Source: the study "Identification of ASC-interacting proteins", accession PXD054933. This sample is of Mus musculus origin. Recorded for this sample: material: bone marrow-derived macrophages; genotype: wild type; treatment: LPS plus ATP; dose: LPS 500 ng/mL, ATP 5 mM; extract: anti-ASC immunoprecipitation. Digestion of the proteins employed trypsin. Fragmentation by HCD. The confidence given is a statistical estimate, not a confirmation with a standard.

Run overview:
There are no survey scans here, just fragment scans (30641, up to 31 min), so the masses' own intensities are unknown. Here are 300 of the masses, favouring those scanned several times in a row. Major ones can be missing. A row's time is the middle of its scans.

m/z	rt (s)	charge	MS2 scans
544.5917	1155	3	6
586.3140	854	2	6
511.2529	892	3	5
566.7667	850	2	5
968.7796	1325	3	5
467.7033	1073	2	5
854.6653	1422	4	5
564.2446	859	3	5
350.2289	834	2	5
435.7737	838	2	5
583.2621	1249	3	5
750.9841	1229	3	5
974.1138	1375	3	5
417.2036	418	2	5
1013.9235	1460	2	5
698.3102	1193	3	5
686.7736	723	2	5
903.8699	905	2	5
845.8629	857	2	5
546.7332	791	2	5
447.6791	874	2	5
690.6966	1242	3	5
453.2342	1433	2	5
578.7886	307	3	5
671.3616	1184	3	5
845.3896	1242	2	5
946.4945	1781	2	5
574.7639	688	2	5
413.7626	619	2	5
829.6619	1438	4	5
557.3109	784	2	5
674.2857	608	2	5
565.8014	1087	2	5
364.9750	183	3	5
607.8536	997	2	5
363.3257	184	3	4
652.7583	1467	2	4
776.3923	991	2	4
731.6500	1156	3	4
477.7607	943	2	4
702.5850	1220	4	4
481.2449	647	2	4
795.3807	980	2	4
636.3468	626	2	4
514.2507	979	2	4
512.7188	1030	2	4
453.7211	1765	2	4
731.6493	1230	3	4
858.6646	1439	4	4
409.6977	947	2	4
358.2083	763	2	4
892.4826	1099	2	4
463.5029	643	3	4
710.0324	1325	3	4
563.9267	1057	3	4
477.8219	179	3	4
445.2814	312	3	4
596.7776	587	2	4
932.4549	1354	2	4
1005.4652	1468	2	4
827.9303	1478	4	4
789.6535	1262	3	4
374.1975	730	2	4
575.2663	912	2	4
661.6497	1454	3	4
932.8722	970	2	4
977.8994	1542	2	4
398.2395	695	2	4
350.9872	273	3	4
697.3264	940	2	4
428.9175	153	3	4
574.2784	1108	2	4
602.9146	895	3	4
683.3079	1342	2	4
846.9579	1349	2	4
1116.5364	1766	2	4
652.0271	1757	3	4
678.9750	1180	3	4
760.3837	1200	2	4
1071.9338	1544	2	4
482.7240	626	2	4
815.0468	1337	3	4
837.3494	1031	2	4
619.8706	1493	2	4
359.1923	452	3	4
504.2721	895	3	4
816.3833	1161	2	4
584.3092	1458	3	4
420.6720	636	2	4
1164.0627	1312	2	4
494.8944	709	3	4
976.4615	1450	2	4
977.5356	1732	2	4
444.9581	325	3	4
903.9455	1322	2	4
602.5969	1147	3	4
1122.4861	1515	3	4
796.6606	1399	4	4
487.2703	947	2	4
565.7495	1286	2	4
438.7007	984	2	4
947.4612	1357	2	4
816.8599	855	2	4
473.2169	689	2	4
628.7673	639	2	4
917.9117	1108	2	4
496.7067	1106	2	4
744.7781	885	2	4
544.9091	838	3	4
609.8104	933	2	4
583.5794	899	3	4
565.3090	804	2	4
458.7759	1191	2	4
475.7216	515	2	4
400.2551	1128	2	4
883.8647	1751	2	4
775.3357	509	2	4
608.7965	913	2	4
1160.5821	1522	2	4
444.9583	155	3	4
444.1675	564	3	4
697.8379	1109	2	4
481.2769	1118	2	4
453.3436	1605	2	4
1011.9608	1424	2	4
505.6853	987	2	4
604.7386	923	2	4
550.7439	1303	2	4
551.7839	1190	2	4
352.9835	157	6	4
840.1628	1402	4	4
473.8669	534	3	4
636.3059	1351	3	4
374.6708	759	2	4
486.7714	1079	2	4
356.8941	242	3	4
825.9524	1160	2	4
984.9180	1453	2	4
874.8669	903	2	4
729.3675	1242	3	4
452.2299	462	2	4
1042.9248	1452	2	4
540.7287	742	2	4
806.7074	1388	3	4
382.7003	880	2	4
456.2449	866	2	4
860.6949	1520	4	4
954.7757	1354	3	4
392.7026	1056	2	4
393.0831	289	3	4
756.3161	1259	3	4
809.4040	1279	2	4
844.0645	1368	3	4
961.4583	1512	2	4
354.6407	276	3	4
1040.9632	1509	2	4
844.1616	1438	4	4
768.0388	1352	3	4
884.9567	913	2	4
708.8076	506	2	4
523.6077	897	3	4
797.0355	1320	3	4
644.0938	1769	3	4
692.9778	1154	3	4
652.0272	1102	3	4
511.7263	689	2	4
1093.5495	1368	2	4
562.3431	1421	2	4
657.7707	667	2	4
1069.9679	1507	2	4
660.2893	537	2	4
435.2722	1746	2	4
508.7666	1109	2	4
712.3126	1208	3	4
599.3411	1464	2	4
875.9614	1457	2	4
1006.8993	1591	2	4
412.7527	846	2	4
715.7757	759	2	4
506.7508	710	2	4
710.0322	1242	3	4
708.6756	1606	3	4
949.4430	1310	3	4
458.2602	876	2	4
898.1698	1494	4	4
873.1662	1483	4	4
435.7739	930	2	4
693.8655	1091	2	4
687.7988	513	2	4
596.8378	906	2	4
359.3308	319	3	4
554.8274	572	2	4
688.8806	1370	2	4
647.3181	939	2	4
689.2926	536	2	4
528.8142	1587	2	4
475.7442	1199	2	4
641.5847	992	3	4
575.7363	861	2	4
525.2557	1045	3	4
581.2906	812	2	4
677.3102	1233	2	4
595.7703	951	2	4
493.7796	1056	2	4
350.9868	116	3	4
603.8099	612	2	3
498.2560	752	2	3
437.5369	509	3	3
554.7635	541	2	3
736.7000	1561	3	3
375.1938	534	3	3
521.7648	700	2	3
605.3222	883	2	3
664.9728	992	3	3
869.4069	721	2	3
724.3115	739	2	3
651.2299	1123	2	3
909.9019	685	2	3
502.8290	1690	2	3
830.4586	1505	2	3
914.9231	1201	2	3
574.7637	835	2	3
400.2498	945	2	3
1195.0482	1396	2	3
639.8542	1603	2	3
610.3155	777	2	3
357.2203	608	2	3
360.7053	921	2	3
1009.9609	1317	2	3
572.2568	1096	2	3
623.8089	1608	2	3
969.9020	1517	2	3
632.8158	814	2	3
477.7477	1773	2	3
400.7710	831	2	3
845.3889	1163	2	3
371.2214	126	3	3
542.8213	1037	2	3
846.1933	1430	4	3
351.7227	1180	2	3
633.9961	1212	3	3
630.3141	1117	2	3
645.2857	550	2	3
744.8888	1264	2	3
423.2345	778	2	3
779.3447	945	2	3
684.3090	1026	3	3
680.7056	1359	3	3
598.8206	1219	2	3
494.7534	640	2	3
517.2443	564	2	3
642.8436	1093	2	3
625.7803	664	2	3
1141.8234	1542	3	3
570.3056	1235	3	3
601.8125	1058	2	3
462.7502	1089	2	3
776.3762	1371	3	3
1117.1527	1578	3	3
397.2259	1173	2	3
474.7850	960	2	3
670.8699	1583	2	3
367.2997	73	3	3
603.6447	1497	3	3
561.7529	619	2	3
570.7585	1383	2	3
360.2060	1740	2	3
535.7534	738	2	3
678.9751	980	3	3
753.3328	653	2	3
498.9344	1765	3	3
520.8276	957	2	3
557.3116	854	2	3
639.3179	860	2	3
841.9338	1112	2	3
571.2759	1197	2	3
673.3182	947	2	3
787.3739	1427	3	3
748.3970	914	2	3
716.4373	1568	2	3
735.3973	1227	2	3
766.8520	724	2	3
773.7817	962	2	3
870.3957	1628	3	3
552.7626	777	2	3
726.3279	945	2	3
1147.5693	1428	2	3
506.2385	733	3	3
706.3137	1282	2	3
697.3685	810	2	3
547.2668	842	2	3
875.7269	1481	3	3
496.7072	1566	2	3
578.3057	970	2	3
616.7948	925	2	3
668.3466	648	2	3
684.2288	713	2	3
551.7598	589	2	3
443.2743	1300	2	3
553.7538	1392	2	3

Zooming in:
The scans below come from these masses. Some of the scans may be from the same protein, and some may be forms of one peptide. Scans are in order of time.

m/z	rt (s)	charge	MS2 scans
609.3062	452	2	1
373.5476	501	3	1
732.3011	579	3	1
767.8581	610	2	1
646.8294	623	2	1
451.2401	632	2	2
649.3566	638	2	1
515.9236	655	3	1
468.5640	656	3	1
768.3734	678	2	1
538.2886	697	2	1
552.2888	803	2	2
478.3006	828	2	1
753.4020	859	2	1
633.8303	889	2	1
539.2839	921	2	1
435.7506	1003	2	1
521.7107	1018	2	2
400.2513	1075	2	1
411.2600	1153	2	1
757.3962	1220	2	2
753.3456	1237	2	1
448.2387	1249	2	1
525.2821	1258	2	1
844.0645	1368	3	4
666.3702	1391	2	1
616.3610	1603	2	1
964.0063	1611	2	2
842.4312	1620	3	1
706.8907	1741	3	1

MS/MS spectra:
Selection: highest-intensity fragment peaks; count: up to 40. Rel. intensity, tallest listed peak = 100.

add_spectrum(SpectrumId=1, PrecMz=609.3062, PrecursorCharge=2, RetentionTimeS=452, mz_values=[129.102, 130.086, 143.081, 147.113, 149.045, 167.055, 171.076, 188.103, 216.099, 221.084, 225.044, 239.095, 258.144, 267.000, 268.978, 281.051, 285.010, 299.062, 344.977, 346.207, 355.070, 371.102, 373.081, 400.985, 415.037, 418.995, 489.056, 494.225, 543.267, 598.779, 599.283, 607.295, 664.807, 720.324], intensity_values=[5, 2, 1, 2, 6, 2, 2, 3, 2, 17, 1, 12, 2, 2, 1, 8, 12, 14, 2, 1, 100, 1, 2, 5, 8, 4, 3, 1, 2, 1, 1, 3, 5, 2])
Leading candidate: no peptide assigned

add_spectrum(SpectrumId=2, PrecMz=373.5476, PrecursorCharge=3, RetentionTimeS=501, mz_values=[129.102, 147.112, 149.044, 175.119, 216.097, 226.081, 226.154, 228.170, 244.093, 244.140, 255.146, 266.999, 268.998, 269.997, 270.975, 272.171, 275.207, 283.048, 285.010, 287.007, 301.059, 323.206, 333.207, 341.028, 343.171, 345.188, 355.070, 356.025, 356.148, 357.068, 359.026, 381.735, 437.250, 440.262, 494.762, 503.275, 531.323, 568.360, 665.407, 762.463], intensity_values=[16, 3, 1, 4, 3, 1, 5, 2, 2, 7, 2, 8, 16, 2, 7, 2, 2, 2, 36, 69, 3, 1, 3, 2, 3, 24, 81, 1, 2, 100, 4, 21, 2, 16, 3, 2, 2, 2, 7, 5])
Leading candidate: INEPPKPAPR
Posterior probability: 0.90
Peaks accounted for:
  175.119 y1
  255.146 y2-NH3
  272.171 y2
  333.207 y6++
  381.735 y7++
  437.250 y8-H2O++
  440.262 y4
  494.762 y9-NH3++
  503.275 y9++
  568.360 y5
  665.407 y6
  762.463 y7

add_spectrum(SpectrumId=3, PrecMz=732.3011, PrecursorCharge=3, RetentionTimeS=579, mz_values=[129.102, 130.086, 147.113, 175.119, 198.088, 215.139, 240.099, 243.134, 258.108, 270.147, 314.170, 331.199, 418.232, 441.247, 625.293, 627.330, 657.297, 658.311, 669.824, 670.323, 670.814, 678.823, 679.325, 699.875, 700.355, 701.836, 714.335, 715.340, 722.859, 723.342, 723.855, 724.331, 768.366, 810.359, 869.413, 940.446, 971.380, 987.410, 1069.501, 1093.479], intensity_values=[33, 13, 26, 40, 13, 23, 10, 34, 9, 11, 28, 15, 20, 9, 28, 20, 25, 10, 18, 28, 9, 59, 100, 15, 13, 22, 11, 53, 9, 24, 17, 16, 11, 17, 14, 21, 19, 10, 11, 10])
Leading candidate: LEAVSHTSDM[+15.9949]HC[+58.0055]GYGDSPSK
Posterior probability: 0.90
Peaks accounted for:
  129.102 y1-H2O
  130.086 y1-NH3
  147.113 y1
  215.139 a2
  243.134 b2
  314.170 b3
  331.199 y3
  418.232 y4
  810.359 y8
  940.446 b9
  971.380 y9

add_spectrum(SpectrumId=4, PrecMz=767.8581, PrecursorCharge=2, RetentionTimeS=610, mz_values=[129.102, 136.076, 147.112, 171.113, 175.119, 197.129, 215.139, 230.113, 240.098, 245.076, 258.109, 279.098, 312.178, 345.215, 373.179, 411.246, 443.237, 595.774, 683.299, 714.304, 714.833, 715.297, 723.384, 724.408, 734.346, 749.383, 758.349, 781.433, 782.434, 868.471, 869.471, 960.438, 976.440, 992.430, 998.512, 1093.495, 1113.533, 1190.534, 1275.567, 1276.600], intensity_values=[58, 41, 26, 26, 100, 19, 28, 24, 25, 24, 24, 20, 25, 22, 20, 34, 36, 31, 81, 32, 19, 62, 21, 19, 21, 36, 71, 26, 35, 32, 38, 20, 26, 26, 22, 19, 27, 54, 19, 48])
Leading candidate: LGSSPTSSC[+58.0055]NPTPTK
Posterior probability: 0.90
Peaks accounted for:
  129.102 y1-H2O
  147.112 y1
  171.113 b2
  345.215 y3
  595.774 y11++
  992.430 y9
  1093.495 y10
  1190.534 y11

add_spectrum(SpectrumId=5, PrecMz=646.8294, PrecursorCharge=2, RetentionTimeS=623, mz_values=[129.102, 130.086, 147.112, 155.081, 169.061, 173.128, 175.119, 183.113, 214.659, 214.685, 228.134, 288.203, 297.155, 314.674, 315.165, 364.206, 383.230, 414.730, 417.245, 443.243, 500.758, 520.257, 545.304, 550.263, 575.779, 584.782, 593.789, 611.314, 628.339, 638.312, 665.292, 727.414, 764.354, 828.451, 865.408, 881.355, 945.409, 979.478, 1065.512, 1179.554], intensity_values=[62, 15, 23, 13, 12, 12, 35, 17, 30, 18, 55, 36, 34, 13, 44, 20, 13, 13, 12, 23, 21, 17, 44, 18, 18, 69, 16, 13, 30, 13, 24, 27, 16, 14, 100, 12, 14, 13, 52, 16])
Leading candidate: INSITVDNC[+58.0055]KK
Posterior probability: 0.90
Peaks accounted for:
  129.102 y1-H2O
  130.086 y1-NH3
  147.112 y1
  228.134 b2
  297.155 b3-H2O
  315.165 b3
  550.263 y4
  638.312 precursor-NH3++
  665.292 y5
  764.354 y6
  865.408 y7
  1065.512 y9
  1179.554 y10

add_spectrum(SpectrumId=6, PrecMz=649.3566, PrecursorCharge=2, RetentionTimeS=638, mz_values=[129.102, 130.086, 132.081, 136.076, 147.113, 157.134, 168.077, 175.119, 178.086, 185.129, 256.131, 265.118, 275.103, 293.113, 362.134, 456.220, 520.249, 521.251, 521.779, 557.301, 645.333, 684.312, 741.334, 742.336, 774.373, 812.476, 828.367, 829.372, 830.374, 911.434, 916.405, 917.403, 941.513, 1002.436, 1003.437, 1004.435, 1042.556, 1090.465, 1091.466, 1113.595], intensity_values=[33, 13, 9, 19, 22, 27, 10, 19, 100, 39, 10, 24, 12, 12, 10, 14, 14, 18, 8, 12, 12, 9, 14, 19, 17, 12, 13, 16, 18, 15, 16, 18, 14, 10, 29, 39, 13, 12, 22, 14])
Leading candidate: LAATENTHTLVK
Posterior probability: 0.90
Peaks accounted for:
  129.102 y1-H2O
  130.086 y1-NH3
  147.113 y1
  157.134 a2
  185.129 b2
  521.779 y9++
  557.301 y10++
  684.312 b7-NH3
  812.476 y7
  941.513 y8
  1042.556 y9
  1113.595 y10

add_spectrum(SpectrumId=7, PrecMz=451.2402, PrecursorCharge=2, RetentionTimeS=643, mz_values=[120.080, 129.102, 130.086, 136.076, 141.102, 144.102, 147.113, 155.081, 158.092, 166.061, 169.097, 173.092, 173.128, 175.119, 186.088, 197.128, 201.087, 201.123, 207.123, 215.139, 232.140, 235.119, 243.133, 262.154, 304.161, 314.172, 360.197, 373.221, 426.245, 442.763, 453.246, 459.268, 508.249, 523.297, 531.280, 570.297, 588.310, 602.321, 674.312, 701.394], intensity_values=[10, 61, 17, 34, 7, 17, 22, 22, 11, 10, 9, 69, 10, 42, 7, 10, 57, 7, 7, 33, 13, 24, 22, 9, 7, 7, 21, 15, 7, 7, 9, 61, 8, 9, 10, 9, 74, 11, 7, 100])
Leading candidate: AELEVQGR
Posterior probability: 0.99
Peaks accounted for:
  158.092 y1-NH3
  173.092 a2
  175.119 y1
  186.088 int. QG
  201.087 b2
  215.139 int. EL-CO
  232.140 y2
  243.133 int. EL
  314.172 b3
  360.197 y3
  459.268 y4
  570.297 y5-H2O
  588.310 y5
  701.394 y6

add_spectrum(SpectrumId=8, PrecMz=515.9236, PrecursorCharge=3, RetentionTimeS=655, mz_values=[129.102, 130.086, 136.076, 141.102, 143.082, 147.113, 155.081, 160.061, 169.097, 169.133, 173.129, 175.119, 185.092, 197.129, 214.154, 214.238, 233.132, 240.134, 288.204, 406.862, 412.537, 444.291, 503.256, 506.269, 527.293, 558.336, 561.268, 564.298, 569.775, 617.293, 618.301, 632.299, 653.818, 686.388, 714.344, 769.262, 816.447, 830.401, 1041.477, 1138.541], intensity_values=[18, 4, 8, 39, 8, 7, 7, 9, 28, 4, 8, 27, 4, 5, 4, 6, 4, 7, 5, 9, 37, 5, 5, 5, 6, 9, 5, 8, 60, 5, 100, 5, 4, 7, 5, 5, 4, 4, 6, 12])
Leading candidate: AAPAPPGC[+58.0055]HQNGVIR
Posterior probability: 0.90
Peaks accounted for:
  141.102 int. AP-CO
  143.082 b2
  155.081 int. PG
  169.097 int. AP
  175.119 y1
  240.134 b3
  288.204 y2
  444.291 y4
  558.336 y5
  569.775 y10++
  618.301 y11++
  653.818 y12++
  686.388 y6
  1138.541 y10

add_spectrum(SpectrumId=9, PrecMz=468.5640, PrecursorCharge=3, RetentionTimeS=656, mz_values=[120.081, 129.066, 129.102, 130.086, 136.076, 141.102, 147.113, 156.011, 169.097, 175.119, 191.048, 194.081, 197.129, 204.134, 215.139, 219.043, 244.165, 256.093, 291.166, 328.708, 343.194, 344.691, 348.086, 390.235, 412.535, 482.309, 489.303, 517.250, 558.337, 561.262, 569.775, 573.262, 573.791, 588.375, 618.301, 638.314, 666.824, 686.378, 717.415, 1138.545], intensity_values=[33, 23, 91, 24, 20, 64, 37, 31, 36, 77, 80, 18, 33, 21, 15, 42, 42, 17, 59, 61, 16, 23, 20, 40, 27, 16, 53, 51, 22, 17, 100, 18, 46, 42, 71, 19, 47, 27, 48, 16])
Against scan 8, this peptide measures about 142.08 Da lighter. Shared peaks include that scan's y1, y5, y10, y10++ and y11++.
Leading candidate: PAPPGC[+58.0055]HQNGVIR
Posterior probability: 0.55
Peaks accounted for:
  141.102 a2
  169.097 b2
  175.119 y1
  412.535 y11+++
  558.337 y5
  561.262 y10-NH3++
  569.775 y10++
  618.301 y11++
  1138.545 y10

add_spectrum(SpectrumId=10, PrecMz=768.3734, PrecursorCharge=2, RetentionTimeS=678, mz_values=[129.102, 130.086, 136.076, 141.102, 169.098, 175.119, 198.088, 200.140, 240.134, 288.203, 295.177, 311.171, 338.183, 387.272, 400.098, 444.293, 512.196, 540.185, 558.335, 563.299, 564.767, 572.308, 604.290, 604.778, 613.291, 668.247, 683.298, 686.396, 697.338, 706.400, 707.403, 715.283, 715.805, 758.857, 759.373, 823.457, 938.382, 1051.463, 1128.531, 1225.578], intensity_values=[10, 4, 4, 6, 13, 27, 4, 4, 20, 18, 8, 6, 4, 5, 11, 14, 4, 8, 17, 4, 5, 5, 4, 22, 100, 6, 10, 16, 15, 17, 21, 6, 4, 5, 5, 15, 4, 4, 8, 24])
Leading candidate: AAPAPPGC[+47.9847]HQNGVIR
Posterior probability: 0.40
Peaks accounted for:
  141.102 int. AP-CO
  169.098 int. AP
  175.119 y1
  240.134 b3
  288.203 y2
  311.171 b4
  387.272 y3
  444.293 y4
  540.185 int. PPGC[+47.9847]H
  558.335 y5
  564.767 y10++
  604.778 y11-NH3++
  613.291 y11++
  668.247 int. PPGC[+47.9847]HQ
  686.396 y6
  697.338 y13++
  759.373 precursor-H2O++
  823.457 y7
  1128.531 y10
  1225.578 y11

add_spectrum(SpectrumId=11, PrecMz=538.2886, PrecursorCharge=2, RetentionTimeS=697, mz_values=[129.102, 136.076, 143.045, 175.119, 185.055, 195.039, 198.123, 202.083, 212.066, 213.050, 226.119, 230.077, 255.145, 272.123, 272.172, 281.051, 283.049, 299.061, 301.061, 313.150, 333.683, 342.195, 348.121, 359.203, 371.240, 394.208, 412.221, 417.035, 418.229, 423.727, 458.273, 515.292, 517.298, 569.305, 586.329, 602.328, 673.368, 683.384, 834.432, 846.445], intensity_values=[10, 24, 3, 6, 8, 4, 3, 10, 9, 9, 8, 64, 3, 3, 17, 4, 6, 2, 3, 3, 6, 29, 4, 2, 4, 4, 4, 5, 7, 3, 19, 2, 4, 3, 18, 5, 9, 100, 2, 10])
Leading candidate: TSTLASGVPSR
Posterior probability: 0.85
Peaks accounted for:
  175.119 y1
  272.123 b3-H2O
  359.203 y3
  458.273 y4
  515.292 y5
  602.328 y6
  673.368 y7
Likely also present: DNYPQSVPR, charge 2, m/z 538.26; its peaks: b2 230.077, y2 272.172, y3 371.240, y5 586.329, y6 683.384, y7 846.445

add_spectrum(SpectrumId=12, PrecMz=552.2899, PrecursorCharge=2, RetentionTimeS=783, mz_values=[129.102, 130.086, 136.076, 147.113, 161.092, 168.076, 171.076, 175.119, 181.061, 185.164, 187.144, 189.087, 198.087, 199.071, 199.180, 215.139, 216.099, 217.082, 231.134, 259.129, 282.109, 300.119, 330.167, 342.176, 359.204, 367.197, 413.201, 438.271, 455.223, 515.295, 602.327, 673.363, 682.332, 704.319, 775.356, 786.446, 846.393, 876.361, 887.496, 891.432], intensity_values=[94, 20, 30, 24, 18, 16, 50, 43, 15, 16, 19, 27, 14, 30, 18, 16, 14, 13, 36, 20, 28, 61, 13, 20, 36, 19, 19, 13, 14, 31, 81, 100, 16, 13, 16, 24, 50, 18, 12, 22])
Against scan 11, this peptide measures about 28.00 Da heavier. Recurring here: that scan's y1, y3, y5, y6 and y7.
Leading candidate: (fo)-TSTLASGVPSR
Posterior probability: 0.60
Close rivals: TS(fo)TLASGVPSR [0.15]; T(fo)STLASGVPSR [0.15]
Peaks accounted for (top candidate):
  175.119 y1
  187.144 int. TL-CO
  189.087 a2
  198.087 int. ASG-H2O
  199.071 b2-H2O
  215.139 int. TL
  216.099 int. ASG
  217.082 b2
  300.119 b3-H2O
  342.176 y3-NH3
  359.204 y3
  413.201 b4-H2O
  515.295 y5
  602.327 y6
  673.363 y7
  786.446 y8
  887.496 y9

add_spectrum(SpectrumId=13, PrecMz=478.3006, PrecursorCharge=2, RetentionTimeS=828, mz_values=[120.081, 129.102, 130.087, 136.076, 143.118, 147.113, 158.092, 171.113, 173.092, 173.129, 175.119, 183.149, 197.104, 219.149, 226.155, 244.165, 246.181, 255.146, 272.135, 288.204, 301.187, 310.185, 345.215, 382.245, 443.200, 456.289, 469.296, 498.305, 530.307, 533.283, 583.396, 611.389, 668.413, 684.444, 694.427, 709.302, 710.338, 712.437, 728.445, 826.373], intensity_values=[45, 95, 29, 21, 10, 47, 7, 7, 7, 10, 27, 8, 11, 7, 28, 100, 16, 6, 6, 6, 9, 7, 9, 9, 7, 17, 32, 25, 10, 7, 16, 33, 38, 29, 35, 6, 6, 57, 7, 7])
Leading candidate: RDLILTPK
Posterior probability: 0.50
Close rivals: RDLLLTPK [0.50]
Peaks accounted for (top candidate):
  129.102 y1-H2O
  130.087 y1-NH3
  147.113 y1
  226.155 y2-H2O
  244.165 y2
  272.135 b2
  345.215 y3
  469.296 precursor-H2O++
  498.305 b4
  583.396 a5
  611.389 b5
  684.444 a6
  694.427 b6-H2O
  712.437 b6

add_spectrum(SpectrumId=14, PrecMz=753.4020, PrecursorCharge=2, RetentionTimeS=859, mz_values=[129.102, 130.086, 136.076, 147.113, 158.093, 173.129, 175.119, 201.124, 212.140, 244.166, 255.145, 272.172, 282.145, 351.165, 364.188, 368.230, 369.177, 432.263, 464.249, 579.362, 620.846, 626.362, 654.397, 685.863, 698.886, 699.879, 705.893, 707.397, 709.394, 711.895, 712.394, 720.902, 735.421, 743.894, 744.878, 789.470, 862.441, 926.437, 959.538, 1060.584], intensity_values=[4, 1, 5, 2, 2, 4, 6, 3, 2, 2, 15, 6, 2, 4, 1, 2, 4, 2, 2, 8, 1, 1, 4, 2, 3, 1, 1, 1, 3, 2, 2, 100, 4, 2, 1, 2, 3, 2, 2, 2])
Leading candidate: SLYTSM(ox)ARPPLPR via the M+1 peak
Posterior probability: 0.99
Peaks accounted for:
  136.076 imm. Y
  158.093 y1-NH3
  173.129 a2
  175.119 y1
  201.124 b2
  255.145 y2-NH3
  272.172 y2
  364.188 b3
  579.362 y5
  720.902 precursor-CH4SO++
  743.894 precursor-H2O++
  789.470 y7-NH3
  862.441 b8-CH4SO
  926.437 b8

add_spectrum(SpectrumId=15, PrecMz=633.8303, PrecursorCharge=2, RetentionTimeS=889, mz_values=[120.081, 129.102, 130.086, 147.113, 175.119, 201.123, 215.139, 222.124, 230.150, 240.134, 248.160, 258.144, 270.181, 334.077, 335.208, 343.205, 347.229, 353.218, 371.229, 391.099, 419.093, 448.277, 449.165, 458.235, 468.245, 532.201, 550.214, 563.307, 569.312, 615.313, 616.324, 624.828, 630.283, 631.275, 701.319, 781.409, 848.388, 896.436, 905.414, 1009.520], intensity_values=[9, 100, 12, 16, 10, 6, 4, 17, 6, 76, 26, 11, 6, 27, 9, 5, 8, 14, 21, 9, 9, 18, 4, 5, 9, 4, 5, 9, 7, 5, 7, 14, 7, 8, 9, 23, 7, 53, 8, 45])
Leading candidate: EKIDFADTVTK
Posterior probability: 0.99
Peaks accounted for:
  120.081 imm. F
  129.102 y1-H2O
  130.086 y1-NH3
  147.113 y1
  201.123 int. TV
  230.150 a2
  240.134 b2-H2O
  248.160 y2
  258.144 b2
  347.229 y3
  353.218 b3-H2O
  371.229 b3
  448.277 y4
  449.165 int. DFAD
  468.245 b4-H2O
  563.307 y5
  569.312 y10++
  615.313 b5-H2O
  616.324 y6-H2O
  624.828 precursor-H2O++
  781.409 y7
  896.436 y8
  1009.520 y9

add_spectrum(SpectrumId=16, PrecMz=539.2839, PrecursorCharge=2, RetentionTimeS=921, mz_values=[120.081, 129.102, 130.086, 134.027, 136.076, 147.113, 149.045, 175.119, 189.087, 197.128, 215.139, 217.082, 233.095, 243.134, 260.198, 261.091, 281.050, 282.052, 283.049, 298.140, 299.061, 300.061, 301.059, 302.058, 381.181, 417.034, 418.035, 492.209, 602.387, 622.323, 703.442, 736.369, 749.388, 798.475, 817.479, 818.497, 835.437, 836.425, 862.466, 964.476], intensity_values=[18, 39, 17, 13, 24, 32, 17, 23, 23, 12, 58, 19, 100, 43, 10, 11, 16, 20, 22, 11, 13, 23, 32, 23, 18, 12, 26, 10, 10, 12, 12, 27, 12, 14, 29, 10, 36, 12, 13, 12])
Leading candidate: C[+58.0055]VNTTLQIK
Posterior probability: 0.90
Peaks accounted for:
  129.102 y1-H2O
  130.086 y1-NH3
  134.027 a1
  147.113 y1
  233.095 a2
  260.198 y2
  261.091 b2
  602.387 y5
  703.442 y6
  817.479 y7

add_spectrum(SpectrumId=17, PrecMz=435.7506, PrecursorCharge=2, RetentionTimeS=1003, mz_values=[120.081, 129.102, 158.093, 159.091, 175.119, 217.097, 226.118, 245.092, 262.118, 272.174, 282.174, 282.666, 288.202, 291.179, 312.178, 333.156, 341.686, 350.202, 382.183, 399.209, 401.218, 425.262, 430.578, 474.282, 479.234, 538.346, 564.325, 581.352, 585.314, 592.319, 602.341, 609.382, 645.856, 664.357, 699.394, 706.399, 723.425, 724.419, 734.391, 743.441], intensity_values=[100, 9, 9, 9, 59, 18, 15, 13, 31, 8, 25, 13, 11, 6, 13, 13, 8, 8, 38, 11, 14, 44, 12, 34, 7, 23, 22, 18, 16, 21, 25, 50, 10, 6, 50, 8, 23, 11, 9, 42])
Leading candidate: FNLAHLR
Posterior probability: 0.80
Close rivals: FNALHLR [0.20]
Peaks accounted for (top candidate):
  120.081 imm. F
  158.093 y1-NH3
  175.119 y1
  245.092 b2-NH3
  262.118 b2
  288.202 y2
  425.262 y3
  609.382 y5
  706.399 y6-NH3
  723.425 y6

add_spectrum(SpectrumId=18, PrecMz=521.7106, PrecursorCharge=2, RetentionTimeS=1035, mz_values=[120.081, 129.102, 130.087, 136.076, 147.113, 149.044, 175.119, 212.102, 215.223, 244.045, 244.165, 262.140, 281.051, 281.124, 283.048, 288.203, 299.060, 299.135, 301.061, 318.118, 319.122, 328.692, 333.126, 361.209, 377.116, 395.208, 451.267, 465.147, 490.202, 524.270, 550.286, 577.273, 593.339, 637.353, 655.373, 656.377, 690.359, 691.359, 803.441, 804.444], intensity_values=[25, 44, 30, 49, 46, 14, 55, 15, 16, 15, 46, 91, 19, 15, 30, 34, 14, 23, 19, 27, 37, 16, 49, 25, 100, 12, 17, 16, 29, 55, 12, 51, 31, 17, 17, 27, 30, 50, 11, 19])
Leading candidate: no confident match

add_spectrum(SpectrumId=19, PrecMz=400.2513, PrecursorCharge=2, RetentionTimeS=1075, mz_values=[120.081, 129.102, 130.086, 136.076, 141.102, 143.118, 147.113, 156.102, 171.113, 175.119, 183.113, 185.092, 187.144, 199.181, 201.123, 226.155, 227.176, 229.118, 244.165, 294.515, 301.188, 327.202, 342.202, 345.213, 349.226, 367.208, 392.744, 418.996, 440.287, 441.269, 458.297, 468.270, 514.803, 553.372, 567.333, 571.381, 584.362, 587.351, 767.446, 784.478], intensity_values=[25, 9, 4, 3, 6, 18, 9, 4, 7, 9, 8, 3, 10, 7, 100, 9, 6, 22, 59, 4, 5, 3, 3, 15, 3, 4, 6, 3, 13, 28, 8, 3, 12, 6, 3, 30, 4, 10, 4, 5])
Leading candidate: DLILTPK
Posterior probability: 0.50
Close rivals: DLLLTPK [0.50]
Peaks accounted for (top candidate):
  129.102 y1-H2O
  130.086 y1-NH3
  147.113 y1
  199.181 int. LI-CO
  201.123 a2
  226.155 y2-H2O
  227.176 int. LI
  229.118 b2
  244.165 y2
  327.202 y3-H2O
  342.202 b3
  345.213 y3
  440.287 y4-H2O
  441.269 y4-NH3
  458.297 y4
  553.372 y5-H2O
  571.381 y5

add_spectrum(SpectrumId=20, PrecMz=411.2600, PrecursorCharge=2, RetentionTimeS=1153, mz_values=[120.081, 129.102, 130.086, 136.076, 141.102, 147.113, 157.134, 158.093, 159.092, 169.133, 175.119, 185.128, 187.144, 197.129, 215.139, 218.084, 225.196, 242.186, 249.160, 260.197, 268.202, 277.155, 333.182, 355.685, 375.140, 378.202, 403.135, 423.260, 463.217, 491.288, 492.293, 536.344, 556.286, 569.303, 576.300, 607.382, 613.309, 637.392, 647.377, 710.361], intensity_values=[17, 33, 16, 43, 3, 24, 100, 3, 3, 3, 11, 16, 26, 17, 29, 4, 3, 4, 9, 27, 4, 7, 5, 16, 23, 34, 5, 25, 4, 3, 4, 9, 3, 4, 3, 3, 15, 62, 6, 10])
Leading candidate: AITLYLK
Posterior probability: 0.98
Peaks accounted for:
  129.102 y1-H2O
  130.086 y1-NH3
  136.076 imm. Y
  147.113 y1
  157.134 a2
  185.128 b2
  187.144 int. IT-CO
  197.129 int. IT-H2O
  215.139 int. IT
  242.186 y2-H2O
  249.160 int. LY-CO
  260.197 y2
  277.155 int. LY
  378.202 int. TLY
  423.260 y3
  491.288 int. ITLY
  536.344 y4
  637.392 y5

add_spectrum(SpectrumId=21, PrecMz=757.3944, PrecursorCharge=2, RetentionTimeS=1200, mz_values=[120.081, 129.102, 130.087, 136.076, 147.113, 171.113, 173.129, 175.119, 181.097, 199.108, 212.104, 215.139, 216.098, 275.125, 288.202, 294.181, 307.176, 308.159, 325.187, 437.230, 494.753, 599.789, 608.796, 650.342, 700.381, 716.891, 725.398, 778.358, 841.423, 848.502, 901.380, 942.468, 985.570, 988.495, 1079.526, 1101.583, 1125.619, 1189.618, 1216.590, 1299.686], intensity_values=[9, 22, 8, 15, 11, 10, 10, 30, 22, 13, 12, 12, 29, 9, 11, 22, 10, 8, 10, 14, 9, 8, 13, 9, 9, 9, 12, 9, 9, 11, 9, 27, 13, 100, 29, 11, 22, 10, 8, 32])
Leading candidate: NPLGM(ox)HNLLAYVR
Posterior probability: 0.90
Peaks accounted for:
  136.076 imm. Y
  175.119 y1
  212.104 b2
  307.176 b3-H2O
  308.159 b3-NH3
  325.187 b3
  494.753 b9-H2O++
  700.381 y12++
  848.502 y7
  985.570 y8
  1125.619 y10-CH4SO
  1189.618 y10

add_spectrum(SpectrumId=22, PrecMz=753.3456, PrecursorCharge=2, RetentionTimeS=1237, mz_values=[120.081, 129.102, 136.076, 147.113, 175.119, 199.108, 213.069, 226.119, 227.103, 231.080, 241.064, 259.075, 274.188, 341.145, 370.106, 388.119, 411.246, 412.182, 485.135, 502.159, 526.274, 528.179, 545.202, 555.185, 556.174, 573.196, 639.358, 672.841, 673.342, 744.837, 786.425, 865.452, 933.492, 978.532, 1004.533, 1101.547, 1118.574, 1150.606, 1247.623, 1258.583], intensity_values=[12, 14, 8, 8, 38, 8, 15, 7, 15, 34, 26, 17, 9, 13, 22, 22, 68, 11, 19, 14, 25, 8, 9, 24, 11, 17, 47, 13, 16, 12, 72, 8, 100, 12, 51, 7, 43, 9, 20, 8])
Leading candidate: C[+58.0055]PENAFFLDHVR
Posterior probability: 0.90
Peaks accounted for:
  120.081 imm. F
  175.119 y1
  199.108 int. PE-CO
  227.103 int. PE
  231.080 a2
  241.064 b2-H2O
  259.075 b2
  274.188 y2
  341.145 int. PEN
  370.106 b3-H2O
  388.119 b3
  411.246 y3
  412.182 int. PENA
  485.135 b4-NH3
  502.159 b4
  526.274 y4
  545.202 a5
  555.185 b5-H2O
  556.174 b5-NH3
  573.196 b5
  639.358 y5
  672.841 y11++
  673.342 y11++ isotope
  744.837 precursor-NH3++
  786.425 y6
  933.492 y7
  1004.533 y8
  1101.547 y9-NH3
  1118.574 y9
  1247.623 y10

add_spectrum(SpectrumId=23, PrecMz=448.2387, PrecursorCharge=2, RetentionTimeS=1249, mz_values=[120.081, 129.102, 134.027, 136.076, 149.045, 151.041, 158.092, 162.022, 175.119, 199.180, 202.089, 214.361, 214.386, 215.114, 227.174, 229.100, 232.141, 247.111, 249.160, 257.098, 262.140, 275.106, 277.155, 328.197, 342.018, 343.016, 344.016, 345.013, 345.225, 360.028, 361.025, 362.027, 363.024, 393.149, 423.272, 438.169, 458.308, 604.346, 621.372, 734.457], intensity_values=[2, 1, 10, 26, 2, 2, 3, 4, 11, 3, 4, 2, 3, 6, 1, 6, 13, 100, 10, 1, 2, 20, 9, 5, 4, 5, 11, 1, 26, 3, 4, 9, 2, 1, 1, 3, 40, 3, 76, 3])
Leading candidate: C[+58.0055]LYLIGR
Posterior probability: 0.90
Peaks accounted for:
  134.027 a1
  136.076 imm. Y
  158.092 y1-NH3
  175.119 y1
  199.180 int. LI-CO
  215.114 y2-NH3
  227.174 int. LI
  232.141 y2
  247.111 a2
  249.160 int. LY-CO
  257.098 b2-H2O
  275.106 b2
  277.155 int. LY
  328.197 y3-NH3
  345.225 y3
  438.169 b3
  458.308 y4
  604.346 y5-NH3
  621.372 y5
  734.457 y6

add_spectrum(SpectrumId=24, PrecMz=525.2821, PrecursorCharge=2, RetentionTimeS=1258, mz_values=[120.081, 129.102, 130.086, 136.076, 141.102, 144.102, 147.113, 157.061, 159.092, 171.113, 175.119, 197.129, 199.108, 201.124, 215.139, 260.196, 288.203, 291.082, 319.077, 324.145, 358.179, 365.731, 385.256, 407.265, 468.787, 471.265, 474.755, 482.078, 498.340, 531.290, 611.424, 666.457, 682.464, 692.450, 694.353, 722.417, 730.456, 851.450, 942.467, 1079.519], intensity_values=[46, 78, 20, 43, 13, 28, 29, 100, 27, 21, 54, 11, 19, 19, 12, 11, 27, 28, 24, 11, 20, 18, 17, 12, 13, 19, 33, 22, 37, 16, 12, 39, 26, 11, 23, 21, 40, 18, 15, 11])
Leading candidate: TPESLDFLK
Posterior probability: 0.99
Peaks accounted for:
  120.081 imm. F
  129.102 y1-H2O
  130.086 y1-NH3
  147.113 y1
  171.113 a2
  199.108 b2
  260.196 y2
  407.265 y3
  474.755 y8++
  851.450 y7

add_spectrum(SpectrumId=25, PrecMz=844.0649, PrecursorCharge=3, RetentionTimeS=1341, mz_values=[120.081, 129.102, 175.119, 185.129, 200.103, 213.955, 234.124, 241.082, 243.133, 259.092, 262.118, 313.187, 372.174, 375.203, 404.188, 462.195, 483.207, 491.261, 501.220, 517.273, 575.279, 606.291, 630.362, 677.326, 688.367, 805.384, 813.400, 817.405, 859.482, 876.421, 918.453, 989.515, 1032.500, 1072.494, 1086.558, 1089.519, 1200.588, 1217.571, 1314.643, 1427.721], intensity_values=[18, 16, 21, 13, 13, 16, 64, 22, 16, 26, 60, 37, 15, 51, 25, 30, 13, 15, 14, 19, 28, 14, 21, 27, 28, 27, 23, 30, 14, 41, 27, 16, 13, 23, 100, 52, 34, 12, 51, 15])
Leading candidate: IAQLEEELEEEQS(-h2o)NM(ox)ELLNDR
Posterior probability: 0.20
Close rivals: IAQLEEELEEEQSNM(ox)E(-h2o)LLNDR [0.20]
Peaks accounted for (top candidate):
  175.119 y1
  185.129 b2
  313.187 b3
  372.174 int. LEE
  404.188 y3
  501.220 int. LEEE
  517.273 y4
  630.362 y5
  813.400 b7
  1217.571 y10

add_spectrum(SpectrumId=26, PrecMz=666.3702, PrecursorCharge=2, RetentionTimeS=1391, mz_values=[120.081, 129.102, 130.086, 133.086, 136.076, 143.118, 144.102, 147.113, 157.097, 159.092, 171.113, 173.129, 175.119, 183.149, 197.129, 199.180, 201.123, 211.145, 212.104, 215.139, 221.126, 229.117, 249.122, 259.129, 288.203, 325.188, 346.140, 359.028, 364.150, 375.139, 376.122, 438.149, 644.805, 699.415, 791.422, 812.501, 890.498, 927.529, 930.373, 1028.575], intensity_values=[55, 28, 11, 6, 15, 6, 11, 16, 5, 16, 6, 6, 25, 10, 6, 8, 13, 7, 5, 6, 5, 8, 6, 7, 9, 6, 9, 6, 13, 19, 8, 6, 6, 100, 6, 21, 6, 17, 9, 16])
Leading candidate: RLSTVAALDTER
Posterior probability: 0.90
Peaks accounted for:
  175.119 y1
  699.415 b7
  812.501 b8
  927.529 b9
  1028.575 b10

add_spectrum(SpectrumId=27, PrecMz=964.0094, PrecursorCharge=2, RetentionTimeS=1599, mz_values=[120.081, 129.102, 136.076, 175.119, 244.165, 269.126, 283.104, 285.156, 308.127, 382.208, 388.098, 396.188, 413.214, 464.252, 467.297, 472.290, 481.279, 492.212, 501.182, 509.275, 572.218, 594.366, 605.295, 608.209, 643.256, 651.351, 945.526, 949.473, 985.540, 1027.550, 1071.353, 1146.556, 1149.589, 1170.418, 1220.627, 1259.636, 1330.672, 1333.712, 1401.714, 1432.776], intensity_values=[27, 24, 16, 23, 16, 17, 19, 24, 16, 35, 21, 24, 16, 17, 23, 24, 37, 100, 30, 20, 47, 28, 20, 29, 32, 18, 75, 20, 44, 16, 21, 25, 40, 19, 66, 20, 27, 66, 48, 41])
Leading candidate: LGNAGIAALC[+58.0055]PGLLLPSC[+58.0055]K
Posterior probability: 0.90
Peaks accounted for:
  129.102 y1-H2O
  285.156 b3
  308.127 y2
  396.188 b5-NH3
  413.214 b5
  492.212 y4
  509.275 b6-NH3
  605.295 y5
  651.351 b8-NH3
  985.540 y9
  1146.556 y10
  1259.636 y11
  1330.672 y12
  1401.714 y13

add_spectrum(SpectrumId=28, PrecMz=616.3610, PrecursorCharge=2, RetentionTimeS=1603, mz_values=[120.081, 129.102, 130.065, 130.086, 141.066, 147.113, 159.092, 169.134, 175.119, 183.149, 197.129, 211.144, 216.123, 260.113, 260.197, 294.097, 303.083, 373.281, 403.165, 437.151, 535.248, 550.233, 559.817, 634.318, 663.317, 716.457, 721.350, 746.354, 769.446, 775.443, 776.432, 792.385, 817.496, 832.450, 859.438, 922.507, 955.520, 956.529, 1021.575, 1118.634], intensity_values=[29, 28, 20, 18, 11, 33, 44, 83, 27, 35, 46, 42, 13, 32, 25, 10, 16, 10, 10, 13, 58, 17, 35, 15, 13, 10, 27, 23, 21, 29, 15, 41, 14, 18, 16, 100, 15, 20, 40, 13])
Leading candidate: LPVFC[+58.0055]QLILK
Posterior probability: 0.90
Peaks accounted for:
  120.081 imm. F
  129.102 y1-H2O
  130.086 y1-NH3
  147.113 y1
  169.134 int. PV-CO
  183.149 a2
  197.129 int. PV
  211.144 b2
  260.197 y2
  373.281 y3
  403.165 int. C[+58.0055]QL
  437.151 int. FC[+58.0055]Q
  550.233 int. FC[+58.0055]QL
  559.817 y9++
  746.354 b6
  775.443 y6
  859.438 b7
  922.507 y7
  1021.575 y8
  1118.634 y9

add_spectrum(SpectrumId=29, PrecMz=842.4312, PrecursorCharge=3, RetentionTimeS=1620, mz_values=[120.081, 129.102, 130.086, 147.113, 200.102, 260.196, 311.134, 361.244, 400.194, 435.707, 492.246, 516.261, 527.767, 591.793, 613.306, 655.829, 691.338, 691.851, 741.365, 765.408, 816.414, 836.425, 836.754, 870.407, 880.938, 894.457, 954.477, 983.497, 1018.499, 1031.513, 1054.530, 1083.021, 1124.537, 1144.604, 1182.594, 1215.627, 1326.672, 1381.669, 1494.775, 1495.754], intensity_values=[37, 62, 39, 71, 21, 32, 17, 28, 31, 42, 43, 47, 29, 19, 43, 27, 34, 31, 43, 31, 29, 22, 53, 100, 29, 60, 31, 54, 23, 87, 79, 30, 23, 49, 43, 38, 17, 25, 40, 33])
Leading candidate: RQDNVQELAQQAIHEFQETLK
Posterior probability: 0.99
Peaks accounted for:
  120.081 imm. F
  129.102 y1-H2O
  130.086 y1-NH3
  147.113 y1
  200.102 int. AQ
  260.196 y2
  361.244 y3
  400.194 b3
  435.707 b7++
  492.246 b8++
  516.261 y8++
  527.767 b9++
  591.793 b10++
  613.306 b5
  655.829 b11++
  691.338 b12++
  741.365 b6
  765.408 y6
  816.414 b14++
  836.425 precursor-H2O+++
  836.754 precursor-NH3+++
  870.407 b7
  880.938 b15++
  894.457 y7
  954.477 b16++
  983.497 b8
  1018.499 b17++
  1031.513 y8
  1054.530 b9
  1083.021 b18++
  1124.537 b19-H2O++
  1144.604 y9
  1182.594 b10
  1215.627 y10
  1326.672 y11-NH3
  1381.669 b12
  1494.775 b13

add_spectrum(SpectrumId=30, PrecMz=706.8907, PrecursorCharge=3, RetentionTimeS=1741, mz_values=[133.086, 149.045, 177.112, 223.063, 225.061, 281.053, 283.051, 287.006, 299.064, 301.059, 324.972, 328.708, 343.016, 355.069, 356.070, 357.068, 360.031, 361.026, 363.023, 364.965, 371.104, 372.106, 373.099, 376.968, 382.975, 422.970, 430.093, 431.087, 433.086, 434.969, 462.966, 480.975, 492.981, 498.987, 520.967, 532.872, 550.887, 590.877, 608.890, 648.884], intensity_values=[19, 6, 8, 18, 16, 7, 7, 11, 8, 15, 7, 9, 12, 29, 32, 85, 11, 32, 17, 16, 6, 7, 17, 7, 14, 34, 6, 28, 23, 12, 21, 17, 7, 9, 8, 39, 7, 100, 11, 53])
Leading candidate: none found

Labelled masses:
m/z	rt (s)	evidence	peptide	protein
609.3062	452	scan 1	no label	-
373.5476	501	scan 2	INEPPKPAPR	Dab2
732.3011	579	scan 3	LEAVSHTSDM[+15.9949]HC[+58.0055]GYGDSPSK	Cap1
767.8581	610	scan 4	LGSSPTSSC[+58.0055]NPTPTK	Specc1
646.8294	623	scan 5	INSITVDNC[+58.0055]KK	Cap1
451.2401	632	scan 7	AELEVQGR	Trex1
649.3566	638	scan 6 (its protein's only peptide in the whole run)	LAATENTHTLVK	Tnip3 (rests on one peptide)
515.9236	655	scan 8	AAPAPPGC[+58.0055]HQNGVIR	Myo1e
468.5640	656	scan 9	PAPPGC[+58.0055]HQNGVIR (uncertain)	Myo1e, if the peptide is right
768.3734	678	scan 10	AAPAPPGC[+47.9847]HQNGVIR (only a guess)	Myo1e, if the peptide is right
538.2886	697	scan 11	TSTLASGVPSR	-
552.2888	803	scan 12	(fo)-TSTLASGVPSR (site uncertain)	-
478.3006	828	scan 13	RDLILTPK (I or L uncertain)	Myo1e (or a close relative)
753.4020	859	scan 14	SLYTSM(ox)ARPPLPR via the M+1 peak	Myo1e
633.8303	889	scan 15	EKIDFADTVTK	Myo1e
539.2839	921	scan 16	C[+58.0055]VNTTLQIK	Cap1
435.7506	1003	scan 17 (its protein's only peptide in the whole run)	FNLAHLR (uncertain)	Vmn1r185, if the peptide is right (rests on one peptide)
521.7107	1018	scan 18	no label	-
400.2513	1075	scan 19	DLILTPK (I or L uncertain)	Myo1e (or a close relative)
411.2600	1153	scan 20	AITLYLK	Ifit1
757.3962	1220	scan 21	NPLGM(ox)HNLLAYVR	Ifit1
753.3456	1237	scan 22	C[+58.0055]PENAFFLDHVR	Myo1c
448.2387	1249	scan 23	C[+58.0055]LYLIGR	Myo1e
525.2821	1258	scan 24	TPESLDFLK	Myo1e
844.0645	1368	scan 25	IAQLEEELEEEQS(-h2o)NM(ox)ELLNDR (only a guess)	Myh10, if the peptide is right
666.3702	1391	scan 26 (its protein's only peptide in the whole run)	RLSTVAALDTER	Klhdc9 (rests on one peptide)
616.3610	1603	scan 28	LPVFC[+58.0055]QLILK	Inf2
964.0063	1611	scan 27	LGNAGIAALC[+58.0055]PGLLLPSC[+58.0055]K	Rnh1
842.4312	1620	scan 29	RQDNVQELAQQAIHEFQETLK	Ifit1
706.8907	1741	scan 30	no label	-

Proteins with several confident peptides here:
- Scans 3, 5 and 16: 3 peptides of Adenylyl cyclase-associated protein 1 (Cap1, P40124). These scans cover residues 18-37, 355-363 and 366-376 of its 474 residues.
- Scans 8, 13, 14, 15, 19, 23 and 24: 7 peptides of Unconventional myosin-Ie (Myo1e, E9Q634). These scans cover residues 762-772, 782-796, 953-967, 986-998 and 1010-1018 of its 1107 residues. 2 of the peptides could also come from a close relative. Scans 9 and 10 may belong here too.
- Scans 20, 21 and 29: 3 peptides of Antiviral innate immune response effector IFIT1 (Ifit1, Q64282). These scans cover residues 50-62, 303-323 and 387-393 of its 463 residues.